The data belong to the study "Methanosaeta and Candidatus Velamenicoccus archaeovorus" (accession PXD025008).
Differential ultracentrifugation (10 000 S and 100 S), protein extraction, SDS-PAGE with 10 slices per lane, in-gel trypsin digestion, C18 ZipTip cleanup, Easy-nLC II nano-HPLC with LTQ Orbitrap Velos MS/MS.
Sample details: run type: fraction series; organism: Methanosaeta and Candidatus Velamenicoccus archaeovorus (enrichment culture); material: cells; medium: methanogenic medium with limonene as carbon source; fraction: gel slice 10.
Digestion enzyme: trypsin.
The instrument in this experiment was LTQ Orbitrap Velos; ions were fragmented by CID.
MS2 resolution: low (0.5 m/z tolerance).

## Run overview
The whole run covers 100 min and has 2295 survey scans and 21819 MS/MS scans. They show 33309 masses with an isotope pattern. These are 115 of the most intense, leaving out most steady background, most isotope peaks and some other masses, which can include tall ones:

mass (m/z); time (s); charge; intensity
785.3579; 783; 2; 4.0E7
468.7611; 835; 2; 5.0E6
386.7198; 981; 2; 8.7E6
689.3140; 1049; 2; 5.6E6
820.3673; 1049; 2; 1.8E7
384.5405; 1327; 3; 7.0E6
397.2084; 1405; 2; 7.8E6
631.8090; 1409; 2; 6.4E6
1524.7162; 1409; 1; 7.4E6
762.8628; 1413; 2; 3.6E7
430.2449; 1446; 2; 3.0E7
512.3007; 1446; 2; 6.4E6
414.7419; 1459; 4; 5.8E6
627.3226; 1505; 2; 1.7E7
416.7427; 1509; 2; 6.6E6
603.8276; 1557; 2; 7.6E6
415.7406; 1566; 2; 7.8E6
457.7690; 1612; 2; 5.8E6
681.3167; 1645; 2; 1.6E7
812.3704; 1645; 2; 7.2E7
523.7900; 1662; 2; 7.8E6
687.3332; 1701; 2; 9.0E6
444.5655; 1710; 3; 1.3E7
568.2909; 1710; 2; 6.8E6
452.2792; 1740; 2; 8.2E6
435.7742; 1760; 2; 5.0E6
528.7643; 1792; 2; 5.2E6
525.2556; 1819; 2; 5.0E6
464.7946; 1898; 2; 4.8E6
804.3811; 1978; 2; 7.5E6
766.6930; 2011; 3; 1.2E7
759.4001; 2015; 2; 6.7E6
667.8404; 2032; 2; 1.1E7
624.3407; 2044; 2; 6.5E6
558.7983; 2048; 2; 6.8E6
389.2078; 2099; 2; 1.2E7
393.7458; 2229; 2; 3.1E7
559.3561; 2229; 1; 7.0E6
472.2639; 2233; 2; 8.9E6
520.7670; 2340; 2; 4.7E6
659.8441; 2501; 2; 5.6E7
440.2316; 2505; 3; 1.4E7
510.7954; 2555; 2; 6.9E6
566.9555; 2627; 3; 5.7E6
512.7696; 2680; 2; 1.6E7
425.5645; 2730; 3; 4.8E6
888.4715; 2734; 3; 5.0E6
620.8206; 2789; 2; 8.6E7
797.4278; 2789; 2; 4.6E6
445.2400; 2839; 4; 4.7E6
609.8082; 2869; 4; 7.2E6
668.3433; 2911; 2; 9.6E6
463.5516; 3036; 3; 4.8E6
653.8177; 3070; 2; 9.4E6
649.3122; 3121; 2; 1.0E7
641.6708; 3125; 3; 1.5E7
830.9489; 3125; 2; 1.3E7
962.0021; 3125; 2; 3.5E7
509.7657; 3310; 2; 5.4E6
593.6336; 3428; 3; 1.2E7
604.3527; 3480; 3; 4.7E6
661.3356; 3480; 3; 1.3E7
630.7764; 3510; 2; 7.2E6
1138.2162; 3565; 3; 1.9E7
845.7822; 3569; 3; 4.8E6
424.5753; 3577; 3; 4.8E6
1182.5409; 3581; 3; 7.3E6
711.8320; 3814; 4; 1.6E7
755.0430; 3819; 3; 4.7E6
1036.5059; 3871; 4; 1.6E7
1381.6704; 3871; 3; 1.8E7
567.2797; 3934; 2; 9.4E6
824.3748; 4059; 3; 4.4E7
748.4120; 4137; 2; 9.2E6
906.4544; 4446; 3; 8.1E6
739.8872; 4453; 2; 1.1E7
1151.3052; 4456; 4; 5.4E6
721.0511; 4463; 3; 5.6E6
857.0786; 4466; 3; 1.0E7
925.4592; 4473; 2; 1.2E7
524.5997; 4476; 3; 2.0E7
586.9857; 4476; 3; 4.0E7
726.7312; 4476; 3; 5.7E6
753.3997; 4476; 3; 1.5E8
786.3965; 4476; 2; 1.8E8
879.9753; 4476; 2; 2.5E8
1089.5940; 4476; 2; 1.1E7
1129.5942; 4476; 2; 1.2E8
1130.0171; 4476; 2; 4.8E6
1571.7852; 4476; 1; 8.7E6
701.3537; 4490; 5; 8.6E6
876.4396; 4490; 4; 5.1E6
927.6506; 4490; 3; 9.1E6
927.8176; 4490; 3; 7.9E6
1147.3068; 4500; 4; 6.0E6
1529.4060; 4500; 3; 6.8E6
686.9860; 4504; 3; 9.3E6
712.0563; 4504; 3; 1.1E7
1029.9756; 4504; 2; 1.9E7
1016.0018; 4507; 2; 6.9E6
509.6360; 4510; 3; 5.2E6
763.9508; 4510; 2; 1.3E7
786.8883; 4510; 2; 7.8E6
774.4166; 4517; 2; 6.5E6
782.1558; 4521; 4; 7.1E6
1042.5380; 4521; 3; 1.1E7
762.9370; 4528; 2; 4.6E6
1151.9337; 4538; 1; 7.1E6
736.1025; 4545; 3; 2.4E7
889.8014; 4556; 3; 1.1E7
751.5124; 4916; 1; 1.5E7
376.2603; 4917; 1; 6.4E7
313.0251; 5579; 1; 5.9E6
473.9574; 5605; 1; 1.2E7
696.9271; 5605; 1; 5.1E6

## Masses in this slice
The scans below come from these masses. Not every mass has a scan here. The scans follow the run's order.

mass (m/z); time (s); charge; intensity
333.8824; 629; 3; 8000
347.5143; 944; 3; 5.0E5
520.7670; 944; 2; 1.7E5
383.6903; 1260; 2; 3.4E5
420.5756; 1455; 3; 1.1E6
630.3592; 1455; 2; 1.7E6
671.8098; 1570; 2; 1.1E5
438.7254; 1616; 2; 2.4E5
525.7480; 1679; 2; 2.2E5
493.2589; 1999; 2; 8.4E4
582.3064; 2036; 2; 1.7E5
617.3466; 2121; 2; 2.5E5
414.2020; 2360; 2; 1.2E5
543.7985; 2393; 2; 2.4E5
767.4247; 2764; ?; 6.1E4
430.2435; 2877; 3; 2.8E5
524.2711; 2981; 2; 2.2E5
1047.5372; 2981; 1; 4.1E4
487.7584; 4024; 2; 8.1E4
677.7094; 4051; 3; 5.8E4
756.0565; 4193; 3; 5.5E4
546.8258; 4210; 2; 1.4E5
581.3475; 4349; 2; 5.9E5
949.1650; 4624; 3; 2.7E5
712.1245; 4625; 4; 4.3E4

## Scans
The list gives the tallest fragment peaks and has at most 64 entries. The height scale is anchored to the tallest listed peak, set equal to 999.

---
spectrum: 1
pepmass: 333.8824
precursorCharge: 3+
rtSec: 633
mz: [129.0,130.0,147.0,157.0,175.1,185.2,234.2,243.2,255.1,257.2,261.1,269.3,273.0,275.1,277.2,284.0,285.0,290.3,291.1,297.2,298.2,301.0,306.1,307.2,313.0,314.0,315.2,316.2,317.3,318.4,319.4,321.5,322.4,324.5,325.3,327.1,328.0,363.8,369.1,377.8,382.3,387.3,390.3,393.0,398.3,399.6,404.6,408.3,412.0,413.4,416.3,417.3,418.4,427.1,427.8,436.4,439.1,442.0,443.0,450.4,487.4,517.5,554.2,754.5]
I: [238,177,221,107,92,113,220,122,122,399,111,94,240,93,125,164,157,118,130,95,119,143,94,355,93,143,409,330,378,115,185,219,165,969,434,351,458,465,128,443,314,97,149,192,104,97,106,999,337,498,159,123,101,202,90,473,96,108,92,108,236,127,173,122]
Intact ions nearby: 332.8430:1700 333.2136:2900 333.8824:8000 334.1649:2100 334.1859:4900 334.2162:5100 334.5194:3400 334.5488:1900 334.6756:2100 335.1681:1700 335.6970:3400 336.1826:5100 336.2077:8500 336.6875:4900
Ion assignments:
- 147.0: y1
- 317.3: y3
- 416.3: y4
- 487.4: y5
- 398.3: b3
- 754.5: b7
- 377.8: b7^2
- 129.0: y1-18 or a1
- 257.2: a2 or b4^2
- 328.0: p-18^3
Best match: RKIDAVAVK 0.99

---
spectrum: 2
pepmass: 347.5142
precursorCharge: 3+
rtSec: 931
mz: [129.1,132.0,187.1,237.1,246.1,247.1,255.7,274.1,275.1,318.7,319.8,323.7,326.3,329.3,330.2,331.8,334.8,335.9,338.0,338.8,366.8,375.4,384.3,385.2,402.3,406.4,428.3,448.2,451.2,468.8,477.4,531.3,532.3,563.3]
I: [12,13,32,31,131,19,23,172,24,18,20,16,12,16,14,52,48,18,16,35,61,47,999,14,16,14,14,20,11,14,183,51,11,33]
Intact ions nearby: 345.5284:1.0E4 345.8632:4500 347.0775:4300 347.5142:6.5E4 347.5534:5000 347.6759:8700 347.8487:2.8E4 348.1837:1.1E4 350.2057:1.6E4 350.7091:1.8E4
Ion assignments:
- 531.3: y5
- 334.8: y6^2
- 384.3: y7^2
- 477.4: y8^2
- 274.1: b2
- 255.7: b4^2
- 246.1: a2
- 532.3: y5 isotope
Best match: SWVHGVNNK 0.99

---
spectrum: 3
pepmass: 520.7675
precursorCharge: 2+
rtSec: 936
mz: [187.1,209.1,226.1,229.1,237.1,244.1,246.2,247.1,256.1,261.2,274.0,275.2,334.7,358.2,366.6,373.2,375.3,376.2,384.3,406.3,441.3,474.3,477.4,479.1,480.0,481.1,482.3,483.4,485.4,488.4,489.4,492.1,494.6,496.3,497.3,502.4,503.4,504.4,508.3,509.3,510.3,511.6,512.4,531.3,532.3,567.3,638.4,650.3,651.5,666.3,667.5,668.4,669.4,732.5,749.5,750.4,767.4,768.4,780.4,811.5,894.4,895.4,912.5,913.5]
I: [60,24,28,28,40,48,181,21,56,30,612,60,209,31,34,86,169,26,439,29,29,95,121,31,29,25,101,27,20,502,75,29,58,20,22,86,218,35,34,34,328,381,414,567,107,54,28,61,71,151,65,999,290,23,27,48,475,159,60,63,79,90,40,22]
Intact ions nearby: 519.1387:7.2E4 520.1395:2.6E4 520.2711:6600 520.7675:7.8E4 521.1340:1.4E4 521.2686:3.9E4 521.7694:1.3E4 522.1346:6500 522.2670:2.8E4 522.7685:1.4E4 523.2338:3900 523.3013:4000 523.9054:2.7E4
The same neutral mass as scan 2, at another charge and at about the same time. Shared peaks include that scan's b2, y5, y6^2, y7^2 and y8^2.
Ion assignments:
- 261.2: y2
- 375.3: y3
- 474.3: y4
- 531.3: y5
- 668.4: y6
- 334.7: y6^2
- 767.4: y7
- 384.3: y7^2
- 477.4: y8^2
- 274.0: b2
- 373.2: b3
- 510.3: b4
- 567.3: b5
- 666.3: b6
- 780.4: b7
- 894.4: b8
- 358.2: y3-17
- 650.3: y6-18
- 750.4: y7-17
- 256.1: b2-18
- 246.2: a2
- 482.3: a4
- 511.6: p-18^2
- 376.2: y3 isotope
- 532.3: y5 isotope
- 667.5: b6 isotope
- 669.4: y6 isotope
- 768.4: y7 isotope
Best match: SWVHGVNNK 0.99

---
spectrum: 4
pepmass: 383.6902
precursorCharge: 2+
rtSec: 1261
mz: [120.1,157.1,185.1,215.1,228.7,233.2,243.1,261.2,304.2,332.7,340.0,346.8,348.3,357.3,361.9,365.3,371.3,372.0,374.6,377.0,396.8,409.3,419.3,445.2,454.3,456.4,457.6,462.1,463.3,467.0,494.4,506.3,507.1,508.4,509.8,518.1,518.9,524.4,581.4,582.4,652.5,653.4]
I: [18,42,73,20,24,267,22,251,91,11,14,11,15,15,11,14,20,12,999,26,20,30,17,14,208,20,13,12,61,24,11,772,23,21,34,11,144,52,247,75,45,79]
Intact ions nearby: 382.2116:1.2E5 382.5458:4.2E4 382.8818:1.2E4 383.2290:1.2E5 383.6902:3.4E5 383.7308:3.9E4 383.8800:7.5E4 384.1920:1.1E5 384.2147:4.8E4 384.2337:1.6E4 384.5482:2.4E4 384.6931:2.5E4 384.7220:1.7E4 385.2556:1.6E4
Ion assignments: nothing assigned
Best match: not identified

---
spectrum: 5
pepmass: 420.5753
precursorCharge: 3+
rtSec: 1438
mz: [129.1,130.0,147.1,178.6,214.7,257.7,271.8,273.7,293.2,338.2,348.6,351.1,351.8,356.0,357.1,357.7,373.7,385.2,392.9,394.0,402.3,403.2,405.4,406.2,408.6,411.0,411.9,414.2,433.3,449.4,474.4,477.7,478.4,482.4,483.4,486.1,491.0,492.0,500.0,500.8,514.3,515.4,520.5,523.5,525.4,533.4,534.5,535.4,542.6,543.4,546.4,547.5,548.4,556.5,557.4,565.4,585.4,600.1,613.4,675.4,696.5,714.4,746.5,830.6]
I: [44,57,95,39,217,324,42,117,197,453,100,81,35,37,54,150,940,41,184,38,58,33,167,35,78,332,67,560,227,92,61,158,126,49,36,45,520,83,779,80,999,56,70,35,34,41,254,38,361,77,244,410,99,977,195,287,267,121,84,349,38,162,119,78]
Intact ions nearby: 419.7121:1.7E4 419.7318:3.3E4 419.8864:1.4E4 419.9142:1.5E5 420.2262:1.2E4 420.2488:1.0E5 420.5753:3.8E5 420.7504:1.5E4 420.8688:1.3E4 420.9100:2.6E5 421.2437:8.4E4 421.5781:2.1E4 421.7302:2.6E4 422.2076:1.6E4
Ion assignments:
- 147.1: y1
- 514.3: y5
- 257.7: y5^2
- 585.4: y6
- 293.2: y6^2
- 714.4: y7
- 357.7: y7^2
- 414.2: y8^2
- 433.3: b4
- 546.4: b5
- 273.7: b5^2
- 675.4: b6
- 338.2: b6^2
- 746.5: b7
- 373.7: b7^2
- 129.1: y1-18
- 405.4: y8-18^2 or a4
- 515.4: y5 isotope
Best match: HVPVIEAPAQAK 0.90

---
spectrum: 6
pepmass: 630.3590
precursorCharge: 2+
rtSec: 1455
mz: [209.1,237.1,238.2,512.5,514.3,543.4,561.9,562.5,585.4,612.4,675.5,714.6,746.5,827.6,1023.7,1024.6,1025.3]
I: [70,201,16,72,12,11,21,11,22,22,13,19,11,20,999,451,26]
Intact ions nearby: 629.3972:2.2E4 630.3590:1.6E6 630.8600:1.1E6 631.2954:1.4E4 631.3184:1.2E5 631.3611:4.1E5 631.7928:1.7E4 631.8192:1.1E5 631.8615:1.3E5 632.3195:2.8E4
The same neutral mass as scan 5, in a different charge state and at about the same time. Shared peaks include scan 5's b6, b7, y5 and y6.
Ion assignments:
- 514.3: y5
- 585.4: y6
- 1023.7: y10
- 512.5: y10^2
- 561.9: y11^2
- 237.1: b2
- 675.5: b6
- 746.5: b7
- 209.1: a2
- 1024.6: y10 isotope
Best match: HVPVIEAPAQAK 0.99

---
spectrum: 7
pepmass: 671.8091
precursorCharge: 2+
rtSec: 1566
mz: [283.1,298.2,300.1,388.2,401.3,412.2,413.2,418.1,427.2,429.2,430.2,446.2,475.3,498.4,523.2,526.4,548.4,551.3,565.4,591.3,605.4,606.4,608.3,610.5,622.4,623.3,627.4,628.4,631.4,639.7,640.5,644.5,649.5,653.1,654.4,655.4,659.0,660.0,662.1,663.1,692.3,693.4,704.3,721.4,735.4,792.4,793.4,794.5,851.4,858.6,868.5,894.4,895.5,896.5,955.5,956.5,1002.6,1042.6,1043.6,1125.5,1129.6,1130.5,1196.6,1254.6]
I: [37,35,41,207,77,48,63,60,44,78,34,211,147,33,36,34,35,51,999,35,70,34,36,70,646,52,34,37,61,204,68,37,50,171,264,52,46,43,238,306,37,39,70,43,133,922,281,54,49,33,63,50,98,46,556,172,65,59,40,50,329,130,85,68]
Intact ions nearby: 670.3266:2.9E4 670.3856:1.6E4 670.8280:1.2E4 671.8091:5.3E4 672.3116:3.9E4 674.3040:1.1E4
Ion assignments:
- 475.3: y4
- 622.4: y5
- 735.4: y6
- 792.4: y7
- 955.5: y8
- 1129.6: y9
- 565.4: y9^2
- 388.2: b3
- 551.3: b4
- 608.3: b5
- 721.4: b6
- 868.5: b7
- 1125.5: b9
- 1196.6: b10
- 605.4: y5-17
- 591.3: b5-17
- 704.3: b6-17
- 851.4: b7-17
- 693.4: a6
- 663.1: p-18^2
- 606.4: y5-17 isotope
- 623.3: y5 isotope
- 793.4: y7 isotope
- 956.5: y8 isotope
- 1130.5: y9 isotope
Best match: VNC(+71.04)YGLM(+15.99)EQAK 0.99

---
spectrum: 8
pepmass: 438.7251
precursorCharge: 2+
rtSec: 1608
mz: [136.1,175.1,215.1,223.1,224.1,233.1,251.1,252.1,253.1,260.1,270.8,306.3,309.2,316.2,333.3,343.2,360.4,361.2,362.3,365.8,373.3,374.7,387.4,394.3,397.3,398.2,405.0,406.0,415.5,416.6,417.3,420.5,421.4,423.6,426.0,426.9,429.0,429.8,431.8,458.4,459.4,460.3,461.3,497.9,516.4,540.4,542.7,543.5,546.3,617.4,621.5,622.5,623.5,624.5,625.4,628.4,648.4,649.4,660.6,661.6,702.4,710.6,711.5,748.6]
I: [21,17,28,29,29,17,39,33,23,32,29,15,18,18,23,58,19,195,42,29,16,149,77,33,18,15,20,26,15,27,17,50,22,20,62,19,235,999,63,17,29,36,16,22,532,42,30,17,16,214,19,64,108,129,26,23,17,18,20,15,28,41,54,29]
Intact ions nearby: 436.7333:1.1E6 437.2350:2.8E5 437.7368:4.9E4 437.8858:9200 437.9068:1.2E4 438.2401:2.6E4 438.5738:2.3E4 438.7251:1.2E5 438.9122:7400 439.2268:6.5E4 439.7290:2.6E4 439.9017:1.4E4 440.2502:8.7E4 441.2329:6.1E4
Ion assignments:
- 516.4: y4
- 617.4: y5
- 748.6: y6
- 374.7: y6^2
- 260.1: b2
- 361.2: b3
- 702.4: b6
- 343.2: b3-18
- 333.3: a3
- 429.8: p-18^2
- 362.3: b3 isotope
Best match: QMTLPMR 0.30; something else 0.70

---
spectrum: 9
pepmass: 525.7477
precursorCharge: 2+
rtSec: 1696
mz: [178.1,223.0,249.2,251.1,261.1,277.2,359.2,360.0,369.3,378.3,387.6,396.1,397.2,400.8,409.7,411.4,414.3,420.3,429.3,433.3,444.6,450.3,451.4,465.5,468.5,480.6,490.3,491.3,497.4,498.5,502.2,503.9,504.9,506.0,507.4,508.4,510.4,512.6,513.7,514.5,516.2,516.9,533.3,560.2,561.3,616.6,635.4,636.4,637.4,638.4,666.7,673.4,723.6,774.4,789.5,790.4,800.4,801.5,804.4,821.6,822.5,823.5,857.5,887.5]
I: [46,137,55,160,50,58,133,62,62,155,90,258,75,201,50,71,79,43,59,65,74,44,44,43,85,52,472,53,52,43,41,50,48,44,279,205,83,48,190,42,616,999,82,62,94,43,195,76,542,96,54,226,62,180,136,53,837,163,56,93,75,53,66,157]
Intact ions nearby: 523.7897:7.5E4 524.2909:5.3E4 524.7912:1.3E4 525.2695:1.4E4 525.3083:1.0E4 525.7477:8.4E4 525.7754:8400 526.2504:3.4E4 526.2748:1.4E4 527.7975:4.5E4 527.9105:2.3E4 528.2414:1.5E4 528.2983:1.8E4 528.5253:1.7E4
Ion assignments:
- 433.3: y4
- 490.3: y5
- 637.4: y6
- 800.4: y7
- 400.8: y7^2
- 887.5: y8
- 251.1: b2
- 414.3: b3
- 561.3: b4
- 396.1: b3-18
- 223.0: a2
- 533.3: a4
- 516.9: p-18^2
- 491.3: y5 isotope
- 638.4: y6 isotope
- 801.5: y7 isotope
Best match: YSYFGSQAK 0.99

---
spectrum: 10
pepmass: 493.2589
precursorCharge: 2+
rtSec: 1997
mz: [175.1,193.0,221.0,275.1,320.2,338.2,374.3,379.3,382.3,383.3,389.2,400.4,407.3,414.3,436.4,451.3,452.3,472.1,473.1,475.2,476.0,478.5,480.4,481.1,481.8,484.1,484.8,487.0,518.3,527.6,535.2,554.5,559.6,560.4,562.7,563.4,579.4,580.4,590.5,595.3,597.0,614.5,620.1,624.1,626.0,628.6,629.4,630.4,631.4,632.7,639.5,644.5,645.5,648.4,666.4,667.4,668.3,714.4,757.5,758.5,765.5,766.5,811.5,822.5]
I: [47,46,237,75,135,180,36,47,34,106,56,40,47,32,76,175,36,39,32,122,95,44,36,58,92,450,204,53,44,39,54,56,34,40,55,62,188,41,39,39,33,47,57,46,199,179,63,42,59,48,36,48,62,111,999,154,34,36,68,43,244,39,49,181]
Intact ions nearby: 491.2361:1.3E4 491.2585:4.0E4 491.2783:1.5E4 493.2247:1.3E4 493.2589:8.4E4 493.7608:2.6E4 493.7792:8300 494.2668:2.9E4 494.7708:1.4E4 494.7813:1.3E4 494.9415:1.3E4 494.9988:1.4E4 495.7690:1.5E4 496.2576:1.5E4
Ion assignments:
- 175.1: y1
- 338.2: y2
- 451.3: y3
- 579.4: y4
- 666.4: y5
- 765.5: y6
- 383.3: y6^2
- 822.5: y7
- 221.0: b2
- 320.2: b3
- 407.3: b4
- 535.2: b5
- 648.4: b6
- 811.5: b7
- 389.2: b4-18
- 518.3: b5-17
- 631.4: b6-17
- 484.1: p-18^2
- 452.3: y3 isotope
- 580.4: y4 isotope
- 667.4: y5 isotope
- 766.5: y6 isotope
Best match: YGVSQLYR 0.99

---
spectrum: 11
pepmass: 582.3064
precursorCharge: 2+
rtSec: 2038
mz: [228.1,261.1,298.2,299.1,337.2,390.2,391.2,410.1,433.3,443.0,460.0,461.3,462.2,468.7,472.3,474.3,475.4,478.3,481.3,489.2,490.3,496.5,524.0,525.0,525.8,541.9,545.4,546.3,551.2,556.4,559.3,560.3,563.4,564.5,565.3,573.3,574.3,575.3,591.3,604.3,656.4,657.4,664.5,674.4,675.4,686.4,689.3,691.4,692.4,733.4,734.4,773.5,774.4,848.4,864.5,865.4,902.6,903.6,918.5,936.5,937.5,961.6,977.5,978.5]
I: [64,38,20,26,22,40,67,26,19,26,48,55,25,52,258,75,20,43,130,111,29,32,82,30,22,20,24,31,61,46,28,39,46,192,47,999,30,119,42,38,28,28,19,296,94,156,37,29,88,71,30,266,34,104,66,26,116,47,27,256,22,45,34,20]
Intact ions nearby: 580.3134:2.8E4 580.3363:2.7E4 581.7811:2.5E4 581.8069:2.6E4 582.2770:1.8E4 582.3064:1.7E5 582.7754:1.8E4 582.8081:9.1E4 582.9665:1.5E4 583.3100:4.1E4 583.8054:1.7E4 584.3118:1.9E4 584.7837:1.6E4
Ion assignments:
- 472.3: y4
- 686.4: y6
- 773.5: y7
- 936.5: y8
- 468.7: y8^2
- 525.8: y9^2
- 228.1: b2
- 391.2: b3
- 478.3: b4
- 591.3: b5
- 692.4: b6
- 556.4: y5-17
- 918.5: y8-18
- 461.3: b4-17
- 674.4: b6-18
- 774.4: y7 isotope
- 937.5: y8 isotope
Best match: LNYSLTPAER 0.99

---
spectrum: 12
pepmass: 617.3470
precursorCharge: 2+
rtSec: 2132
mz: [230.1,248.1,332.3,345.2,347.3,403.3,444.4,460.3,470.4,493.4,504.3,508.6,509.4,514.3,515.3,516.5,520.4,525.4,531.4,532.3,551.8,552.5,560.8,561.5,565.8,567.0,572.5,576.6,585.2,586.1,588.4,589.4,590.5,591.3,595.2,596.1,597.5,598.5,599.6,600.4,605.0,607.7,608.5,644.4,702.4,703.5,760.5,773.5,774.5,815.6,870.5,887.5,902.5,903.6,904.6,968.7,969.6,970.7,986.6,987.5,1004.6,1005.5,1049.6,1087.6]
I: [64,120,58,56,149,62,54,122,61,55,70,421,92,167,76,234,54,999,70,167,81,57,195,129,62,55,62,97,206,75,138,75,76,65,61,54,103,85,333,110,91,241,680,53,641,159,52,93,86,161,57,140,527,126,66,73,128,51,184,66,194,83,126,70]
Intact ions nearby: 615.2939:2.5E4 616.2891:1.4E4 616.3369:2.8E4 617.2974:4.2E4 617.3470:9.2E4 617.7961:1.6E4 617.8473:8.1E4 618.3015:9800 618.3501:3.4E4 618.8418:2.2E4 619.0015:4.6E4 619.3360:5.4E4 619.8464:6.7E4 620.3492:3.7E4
Ion assignments:
- 248.1: y2
- 347.3: y3
- 460.3: y4
- 588.4: y5
- 702.4: y6
- 815.6: y7
- 902.5: y8
- 1049.6: y9
- 525.4: y9^2
- 560.8: y10^2
- 332.3: b3
- 532.3: b5
- 774.5: b7
- 887.5: b8
- 986.6: b9
- 1087.6: b10
- 230.1: y2-18
- 514.3: b5-18
- 870.5: b8-17
- 969.6: b9-17
- 504.3: a5
- 608.5: p-18^2
- 515.3: b5-18 isotope
- 703.5: y6 isotope
- 903.6: y8 isotope
- 970.7: b9-17 isotope
- 987.5: b9 isotope
Best match: LAM(+15.99)SLNQIVTK 0.99

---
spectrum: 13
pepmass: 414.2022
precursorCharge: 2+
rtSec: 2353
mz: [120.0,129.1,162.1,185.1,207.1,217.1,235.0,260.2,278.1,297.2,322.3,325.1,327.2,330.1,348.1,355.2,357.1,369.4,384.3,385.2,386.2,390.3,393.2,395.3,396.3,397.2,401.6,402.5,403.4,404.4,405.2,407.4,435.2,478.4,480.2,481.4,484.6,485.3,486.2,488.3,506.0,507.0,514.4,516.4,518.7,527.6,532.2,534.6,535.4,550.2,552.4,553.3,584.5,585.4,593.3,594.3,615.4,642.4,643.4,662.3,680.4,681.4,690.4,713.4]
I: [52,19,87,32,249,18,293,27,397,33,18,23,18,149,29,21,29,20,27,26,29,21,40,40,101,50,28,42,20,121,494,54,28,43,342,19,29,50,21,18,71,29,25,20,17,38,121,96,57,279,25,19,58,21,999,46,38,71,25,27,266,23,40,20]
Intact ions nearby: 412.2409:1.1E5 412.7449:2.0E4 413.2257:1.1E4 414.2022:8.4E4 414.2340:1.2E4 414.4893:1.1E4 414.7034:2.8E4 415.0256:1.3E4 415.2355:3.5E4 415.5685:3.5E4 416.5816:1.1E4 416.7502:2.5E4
Ion assignments:
- 278.1: y2
- 393.2: y3
- 480.2: y4
- 593.3: y5
- 680.4: y6
- 235.0: b2
- 348.1: b3
- 435.2: b4
- 550.2: b5
- 260.2: y2-18
- 662.3: y6-18
- 217.1: b2-18
- 330.1: b3-18
- 532.2: b5-18
- 207.1: a2
- 405.2: p-18^2
- 481.4: y4 isotope
- 594.3: y5 isotope
Best match: FSISDMK 0.99

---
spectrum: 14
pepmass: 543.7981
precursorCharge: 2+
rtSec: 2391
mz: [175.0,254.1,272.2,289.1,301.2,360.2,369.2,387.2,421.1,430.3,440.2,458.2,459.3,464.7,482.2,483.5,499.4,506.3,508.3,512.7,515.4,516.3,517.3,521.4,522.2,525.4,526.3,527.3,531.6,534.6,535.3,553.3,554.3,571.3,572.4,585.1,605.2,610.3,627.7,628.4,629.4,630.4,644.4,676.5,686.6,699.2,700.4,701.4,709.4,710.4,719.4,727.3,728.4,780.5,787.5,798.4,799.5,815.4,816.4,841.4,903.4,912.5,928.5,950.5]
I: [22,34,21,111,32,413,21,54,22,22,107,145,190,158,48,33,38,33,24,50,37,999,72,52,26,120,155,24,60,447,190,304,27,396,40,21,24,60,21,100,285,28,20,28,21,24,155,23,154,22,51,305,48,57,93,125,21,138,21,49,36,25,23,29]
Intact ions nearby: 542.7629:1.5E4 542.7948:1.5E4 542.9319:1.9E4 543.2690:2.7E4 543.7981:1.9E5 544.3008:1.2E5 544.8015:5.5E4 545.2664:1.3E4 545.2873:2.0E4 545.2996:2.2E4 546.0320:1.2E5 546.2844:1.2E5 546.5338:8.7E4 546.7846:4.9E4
Ion assignments:
- 175.0: y1
- 289.1: y2
- 360.2: y3
- 459.3: y4
- 516.3: y5
- 629.4: y6
- 700.4: y7
- 815.4: y8
- 928.5: y9
- 464.7: y9^2
- 387.2: b4
- 458.2: b5
- 571.3: b6
- 628.4: b7
- 727.3: b8
- 912.5: b10
- 254.1: b3-18
- 369.2: b4-18
- 440.2: b5-18
- 553.3: b6-18
- 610.3: b7-18
- 709.4: b8-18
- 780.5: b9-18
- 798.4: b9 or y8-17
- 534.6: p-18^2
- 517.3: y5 isotope
- 554.3: b6-18 isotope
- 572.4: b6 isotope
- 630.4: y6 isotope
- 701.4: y7 isotope
- 710.4: b8-18 isotope
- 728.4: b8 isotope
- 816.4: y8 isotope
Best match: GTLDALGVANR 0.99

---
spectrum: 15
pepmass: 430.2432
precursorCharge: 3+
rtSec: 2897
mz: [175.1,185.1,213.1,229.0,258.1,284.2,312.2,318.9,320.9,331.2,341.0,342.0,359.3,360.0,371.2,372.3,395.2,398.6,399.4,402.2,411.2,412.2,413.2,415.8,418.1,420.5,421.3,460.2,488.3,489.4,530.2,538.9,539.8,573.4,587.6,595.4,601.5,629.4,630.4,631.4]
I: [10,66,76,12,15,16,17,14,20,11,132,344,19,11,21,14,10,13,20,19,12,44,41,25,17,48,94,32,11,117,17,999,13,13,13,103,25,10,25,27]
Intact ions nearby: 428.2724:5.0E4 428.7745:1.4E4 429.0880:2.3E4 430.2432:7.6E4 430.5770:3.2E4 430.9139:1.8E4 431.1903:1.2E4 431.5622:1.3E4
Ion assignments:
- 415.8: y7^2
- 489.4: y8^2
- 538.9: y9^2
- 595.4: y10^2
- 213.1: b2
- 342.0: b6^2
- 185.1: a2
Best match: VLVFSHGFNIR 0.99

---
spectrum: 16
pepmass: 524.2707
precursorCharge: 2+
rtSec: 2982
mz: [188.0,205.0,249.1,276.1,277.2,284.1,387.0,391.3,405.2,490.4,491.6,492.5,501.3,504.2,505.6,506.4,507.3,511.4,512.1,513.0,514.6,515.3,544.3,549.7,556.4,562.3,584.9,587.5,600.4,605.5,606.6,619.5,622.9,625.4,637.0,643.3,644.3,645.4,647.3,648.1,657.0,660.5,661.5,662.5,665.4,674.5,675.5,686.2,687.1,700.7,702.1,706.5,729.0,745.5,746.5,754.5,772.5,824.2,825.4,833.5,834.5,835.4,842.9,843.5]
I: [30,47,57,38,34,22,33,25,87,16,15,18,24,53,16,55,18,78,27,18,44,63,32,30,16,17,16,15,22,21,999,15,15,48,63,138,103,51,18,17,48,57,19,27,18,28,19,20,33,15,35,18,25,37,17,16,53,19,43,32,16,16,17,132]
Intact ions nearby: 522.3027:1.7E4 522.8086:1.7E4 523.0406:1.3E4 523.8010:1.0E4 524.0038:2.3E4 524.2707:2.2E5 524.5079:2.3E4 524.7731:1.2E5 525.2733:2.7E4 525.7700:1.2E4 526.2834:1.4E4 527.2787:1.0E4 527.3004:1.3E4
Ion assignments:
- 205.0: y1
- 276.1: y2
- 405.2: y3
- 504.2: y4
- 544.3: b5
- 643.3: b6
- 772.5: b7
- 843.5: b8
- 625.4: b6-18
- 825.4: b8-18
- 515.3: p-18^2
Best match: IVETTVEAW 0.99

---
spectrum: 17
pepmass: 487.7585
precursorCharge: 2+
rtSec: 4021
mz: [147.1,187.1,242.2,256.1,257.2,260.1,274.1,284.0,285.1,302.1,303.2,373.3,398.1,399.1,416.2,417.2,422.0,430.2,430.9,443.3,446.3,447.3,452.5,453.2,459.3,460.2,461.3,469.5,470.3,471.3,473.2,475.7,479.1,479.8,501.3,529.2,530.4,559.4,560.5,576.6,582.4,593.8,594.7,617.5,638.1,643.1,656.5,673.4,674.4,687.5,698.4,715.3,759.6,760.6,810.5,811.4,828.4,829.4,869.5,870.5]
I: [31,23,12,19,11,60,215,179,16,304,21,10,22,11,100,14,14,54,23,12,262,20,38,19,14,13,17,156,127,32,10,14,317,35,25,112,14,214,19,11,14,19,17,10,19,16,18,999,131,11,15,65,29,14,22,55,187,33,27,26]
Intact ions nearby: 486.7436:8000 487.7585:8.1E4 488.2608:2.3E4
Ion assignments:
- 147.1: y1
- 260.1: y2
- 446.3: y3
- 559.4: y4
- 673.4: y5
- 430.2: y6^2
- 302.1: b2
- 416.2: b3
- 529.2: b4
- 715.3: b5
- 828.4: b6
- 284.0: b2-18
- 398.1: b3-18
- 810.5: b6-18
- 811.4: b6-17
- 274.1: a2
- 501.3: a4
- 479.1: p-18^2
- 417.2: b3 isotope
- 447.3: y3 isotope
- 530.4: b4 isotope
- 560.5: y4 isotope
- 674.4: y5 isotope
- 829.4: b6 isotope
Best match: DWNIWLK 0.99

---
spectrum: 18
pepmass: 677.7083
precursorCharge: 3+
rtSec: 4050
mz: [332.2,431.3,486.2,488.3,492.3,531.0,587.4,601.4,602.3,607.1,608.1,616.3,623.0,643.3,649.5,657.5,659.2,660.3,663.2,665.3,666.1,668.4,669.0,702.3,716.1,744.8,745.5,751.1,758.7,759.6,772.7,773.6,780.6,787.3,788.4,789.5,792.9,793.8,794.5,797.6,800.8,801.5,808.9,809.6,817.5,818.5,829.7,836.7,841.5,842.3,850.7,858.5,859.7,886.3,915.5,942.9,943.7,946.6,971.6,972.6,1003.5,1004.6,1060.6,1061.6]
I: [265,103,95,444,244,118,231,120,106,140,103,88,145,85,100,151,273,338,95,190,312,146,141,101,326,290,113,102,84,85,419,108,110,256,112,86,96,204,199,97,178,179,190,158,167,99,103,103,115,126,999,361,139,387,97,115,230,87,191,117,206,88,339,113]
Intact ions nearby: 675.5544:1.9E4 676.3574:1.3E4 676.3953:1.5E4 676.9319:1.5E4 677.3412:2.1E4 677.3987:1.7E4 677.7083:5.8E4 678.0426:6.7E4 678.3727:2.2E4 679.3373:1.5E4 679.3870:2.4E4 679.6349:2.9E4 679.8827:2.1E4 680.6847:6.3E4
Ion assignments:
- 332.2: y3
- 431.3: y4
- 488.3: y5
- 601.4: y6
- 702.3: y7
- 817.5: y8
- 946.6: y9
- 1003.5: y10
- 1060.6: y11
- 531.0: y11^2
- 587.4: y12^2
- 623.0: y13^2
- 858.5: b8
- 971.6: b9
- 716.1: b14^2
- 772.7: b15^2
- 850.7: b17^2
- 886.3: b18^2
- 818.5: y8 isotope
- 859.7: b8 isotope
- 972.6: b9 isotope
- 1004.6: y10 isotope
- 1061.6: y11 isotope
Best match: FKLDALVAIGGEDTLGVANK 0.99

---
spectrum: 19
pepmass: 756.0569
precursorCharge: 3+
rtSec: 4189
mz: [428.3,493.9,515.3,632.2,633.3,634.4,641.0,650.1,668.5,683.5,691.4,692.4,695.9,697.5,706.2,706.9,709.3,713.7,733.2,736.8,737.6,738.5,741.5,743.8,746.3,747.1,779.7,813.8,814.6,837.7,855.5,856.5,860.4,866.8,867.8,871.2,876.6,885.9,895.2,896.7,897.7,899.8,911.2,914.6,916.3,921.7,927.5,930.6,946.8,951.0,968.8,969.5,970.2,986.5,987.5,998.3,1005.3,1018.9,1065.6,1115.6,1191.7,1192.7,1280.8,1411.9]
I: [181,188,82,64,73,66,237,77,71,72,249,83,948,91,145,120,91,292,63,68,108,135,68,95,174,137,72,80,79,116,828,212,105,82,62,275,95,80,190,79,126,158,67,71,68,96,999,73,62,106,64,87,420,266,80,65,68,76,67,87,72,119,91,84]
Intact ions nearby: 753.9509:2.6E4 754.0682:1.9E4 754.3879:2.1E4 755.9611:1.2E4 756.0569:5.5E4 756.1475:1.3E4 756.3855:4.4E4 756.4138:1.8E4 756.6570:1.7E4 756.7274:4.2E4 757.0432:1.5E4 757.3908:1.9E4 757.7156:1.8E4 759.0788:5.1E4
Ion assignments: nothing assigned
Best match: no reliable match

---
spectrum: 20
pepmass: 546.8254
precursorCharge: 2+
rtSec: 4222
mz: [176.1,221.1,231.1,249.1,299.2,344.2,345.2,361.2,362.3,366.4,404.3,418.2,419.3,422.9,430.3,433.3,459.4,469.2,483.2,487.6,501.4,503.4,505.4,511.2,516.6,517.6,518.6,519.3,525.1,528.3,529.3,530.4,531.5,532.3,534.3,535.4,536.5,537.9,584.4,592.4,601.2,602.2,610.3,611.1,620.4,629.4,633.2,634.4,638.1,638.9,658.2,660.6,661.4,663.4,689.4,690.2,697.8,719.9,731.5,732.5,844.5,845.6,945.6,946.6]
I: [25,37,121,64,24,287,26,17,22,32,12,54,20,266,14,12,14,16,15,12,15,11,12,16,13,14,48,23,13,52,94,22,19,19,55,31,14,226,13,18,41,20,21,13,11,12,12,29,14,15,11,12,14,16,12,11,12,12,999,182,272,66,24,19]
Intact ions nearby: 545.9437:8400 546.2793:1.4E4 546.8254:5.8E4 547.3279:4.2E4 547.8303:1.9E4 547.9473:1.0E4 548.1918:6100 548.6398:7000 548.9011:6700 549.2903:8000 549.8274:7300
Ion assignments: nothing assigned
Best match: not identified

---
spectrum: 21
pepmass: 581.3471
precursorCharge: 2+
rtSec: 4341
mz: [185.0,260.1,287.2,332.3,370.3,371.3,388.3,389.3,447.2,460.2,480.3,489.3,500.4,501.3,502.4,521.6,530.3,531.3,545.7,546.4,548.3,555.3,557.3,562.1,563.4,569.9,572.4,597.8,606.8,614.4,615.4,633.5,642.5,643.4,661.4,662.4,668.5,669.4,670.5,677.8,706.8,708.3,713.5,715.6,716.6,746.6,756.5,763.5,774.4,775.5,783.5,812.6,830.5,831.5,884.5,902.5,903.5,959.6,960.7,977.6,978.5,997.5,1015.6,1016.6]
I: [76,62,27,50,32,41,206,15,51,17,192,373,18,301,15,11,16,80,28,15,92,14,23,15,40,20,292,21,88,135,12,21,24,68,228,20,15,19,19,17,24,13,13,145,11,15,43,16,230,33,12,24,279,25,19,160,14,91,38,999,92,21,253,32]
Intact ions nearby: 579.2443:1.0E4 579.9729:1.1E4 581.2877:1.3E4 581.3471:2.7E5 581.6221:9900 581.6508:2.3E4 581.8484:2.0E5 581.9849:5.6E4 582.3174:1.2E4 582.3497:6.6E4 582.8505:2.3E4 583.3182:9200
Ion assignments:
- 260.1: y2
- 388.3: y3
- 501.3: y4
- 614.4: y5
- 715.6: y6
- 830.5: y7
- 977.6: y8
- 489.3: y8^2
- 185.0: b2
- 332.3: b3
- 447.2: b4
- 548.3: b5
- 661.4: b6
- 774.4: b7
- 902.5: b8
- 1015.6: b9
- 370.3: y3-18
- 371.3: y3-17
- 812.6: y7-18
- 959.6: y8-18
- 480.3: y8-18^2
- 643.4: b6-18
- 756.5: b7-18
- 997.5: b9-18
- 572.4: p-18^2
- 389.3: y3 isotope
- 502.4: y4 isotope
- 615.4: y5 isotope
- 662.4: b6 isotope
- 716.6: y6 isotope
- 775.5: b7 isotope
- 831.5: y7 isotope
- 903.5: b8 isotope
- 960.7: y8-18 isotope
- 978.5: y8 isotope
- 1016.6: b9 isotope
Best match: AIFDTLLQIK 0.99

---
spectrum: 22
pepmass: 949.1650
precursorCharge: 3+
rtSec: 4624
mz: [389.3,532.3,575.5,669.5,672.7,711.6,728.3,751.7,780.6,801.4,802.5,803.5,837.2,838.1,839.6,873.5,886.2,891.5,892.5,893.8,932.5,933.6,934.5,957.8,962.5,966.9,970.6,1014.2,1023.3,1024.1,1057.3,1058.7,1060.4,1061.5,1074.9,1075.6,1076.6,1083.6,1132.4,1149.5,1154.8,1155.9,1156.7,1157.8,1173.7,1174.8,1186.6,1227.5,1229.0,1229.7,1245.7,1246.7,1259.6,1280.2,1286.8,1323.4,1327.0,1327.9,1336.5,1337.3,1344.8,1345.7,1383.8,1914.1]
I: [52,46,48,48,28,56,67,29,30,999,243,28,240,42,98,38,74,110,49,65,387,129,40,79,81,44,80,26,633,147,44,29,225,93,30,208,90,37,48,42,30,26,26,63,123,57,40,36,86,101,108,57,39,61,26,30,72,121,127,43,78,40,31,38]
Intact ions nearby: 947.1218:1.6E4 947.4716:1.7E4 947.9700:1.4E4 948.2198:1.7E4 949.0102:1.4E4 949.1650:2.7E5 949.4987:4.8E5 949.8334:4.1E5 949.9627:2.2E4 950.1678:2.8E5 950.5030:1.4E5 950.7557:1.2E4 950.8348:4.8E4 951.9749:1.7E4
Ion assignments:
- 389.3: y3
- 575.5: y4
- 801.4: y6
- 932.5: y7
- 1060.4: y8
- 1173.7: y9
- 1286.8: y10
- 751.7: y12^2
- 886.2: y15^2
- 1157.8: y20^2
- 1323.4: y23^2
- 532.3: b5
- 728.3: b7
- 891.5: b8
- 962.5: b9
- 1075.6: b10
- 1245.7: b12
- 1344.8: b13
- 780.6: b15^2
- 837.2: b16^2
- 893.8: b17^2
- 1914.1: b18
- 1023.3: b19^2
- 1229.0: b22^2
- 1336.5: b24^2
- 1014.2: b19-18^2
- 802.5: y6 isotope
- 892.5: b8 isotope
- 933.6: y7 isotope
- 1061.5: y8 isotope
- 1076.6: b10 isotope
- 1174.8: y9 isotope
- 1246.7: b12 isotope
- 1345.7: b13 isotope
Best match: ISESDPVYAIGIVSQLLQMPEWTLR 0.99

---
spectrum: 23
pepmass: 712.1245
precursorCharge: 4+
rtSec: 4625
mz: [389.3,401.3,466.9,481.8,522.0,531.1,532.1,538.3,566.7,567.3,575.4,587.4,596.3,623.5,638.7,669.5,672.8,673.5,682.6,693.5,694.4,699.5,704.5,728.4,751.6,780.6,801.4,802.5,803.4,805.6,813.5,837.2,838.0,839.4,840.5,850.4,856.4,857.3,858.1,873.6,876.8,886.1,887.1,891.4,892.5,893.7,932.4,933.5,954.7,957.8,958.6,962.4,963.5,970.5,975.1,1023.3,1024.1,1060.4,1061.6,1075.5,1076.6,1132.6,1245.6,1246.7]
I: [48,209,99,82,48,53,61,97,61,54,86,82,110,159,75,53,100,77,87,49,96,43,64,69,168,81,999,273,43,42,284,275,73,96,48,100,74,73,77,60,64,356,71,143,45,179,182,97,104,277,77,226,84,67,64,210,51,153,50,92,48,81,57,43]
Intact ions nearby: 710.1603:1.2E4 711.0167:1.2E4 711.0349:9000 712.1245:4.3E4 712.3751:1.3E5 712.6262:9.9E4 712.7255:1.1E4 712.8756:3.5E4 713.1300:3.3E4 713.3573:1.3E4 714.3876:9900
The same neutral mass as scan 22, at another charge and at about the same time. The peaks in common include that scan's b19^2, y3, y4, y6, y7, y8, y12^2 and y15^2.
Ion assignments:
- 389.3: y3
- 575.4: y4
- 704.5: y5
- 801.4: y6
- 401.3: y6^2
- 932.4: y7
- 466.9: y7^2
- 1060.4: y8
- 587.4: y9^2
- 751.6: y12^2
- 886.1: y15^2
- 532.1: b5
- 728.4: b7
- 891.4: b8
- 962.4: b9
- 1075.5: b10
- 1132.6: b11
- 1245.6: b12
- 623.5: b12^2
- 672.8: b13^2
- 780.6: b15^2
- 837.2: b16^2
- 893.7: b17^2
- 957.8: b18^2
- 1023.3: b19^2
- 802.5: y6 isotope
- 892.5: b8 isotope
- 933.5: y7 isotope
- 963.5: b9 isotope
- 1061.6: y8 isotope
- 1076.6: b10 isotope
- 1246.7: b12 isotope
Best match: ISESDPVYAIGIVSQLLQMPEWTLR 0.99

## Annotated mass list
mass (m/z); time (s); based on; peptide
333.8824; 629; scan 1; RKIDAVAVK
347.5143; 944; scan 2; SWVHGVNNK
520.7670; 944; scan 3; SWVHGVNNK
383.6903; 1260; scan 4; no label
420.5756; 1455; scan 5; HVPVIEAPAQAK
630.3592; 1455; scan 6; HVPVIEAPAQAK
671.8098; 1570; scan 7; VNC(+71.04)YGLM(+15.99)EQAK
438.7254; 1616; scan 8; QMTLPMR (only a guess)
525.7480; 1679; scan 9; YSYFGSQAK
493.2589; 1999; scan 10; YGVSQLYR
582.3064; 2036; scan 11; LNYSLTPAER
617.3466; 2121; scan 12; LAM(+15.99)SLNQIVTK
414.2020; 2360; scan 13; FSISDMK
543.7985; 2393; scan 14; GTLDALGVANR
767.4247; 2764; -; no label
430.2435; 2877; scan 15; VLVFSHGFNIR
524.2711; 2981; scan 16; IVETTVEAW
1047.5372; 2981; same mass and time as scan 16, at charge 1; IVETTVEAW
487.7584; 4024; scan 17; DWNIWLK
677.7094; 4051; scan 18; FKLDALVAIGGEDTLGVANK
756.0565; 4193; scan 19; no label
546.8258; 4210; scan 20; no label
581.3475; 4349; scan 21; AIFDTLLQIK
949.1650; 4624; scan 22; ISESDPVYAIGIVSQLLQMPEWTLR
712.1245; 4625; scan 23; ISESDPVYAIGIVSQLLQMPEWTLR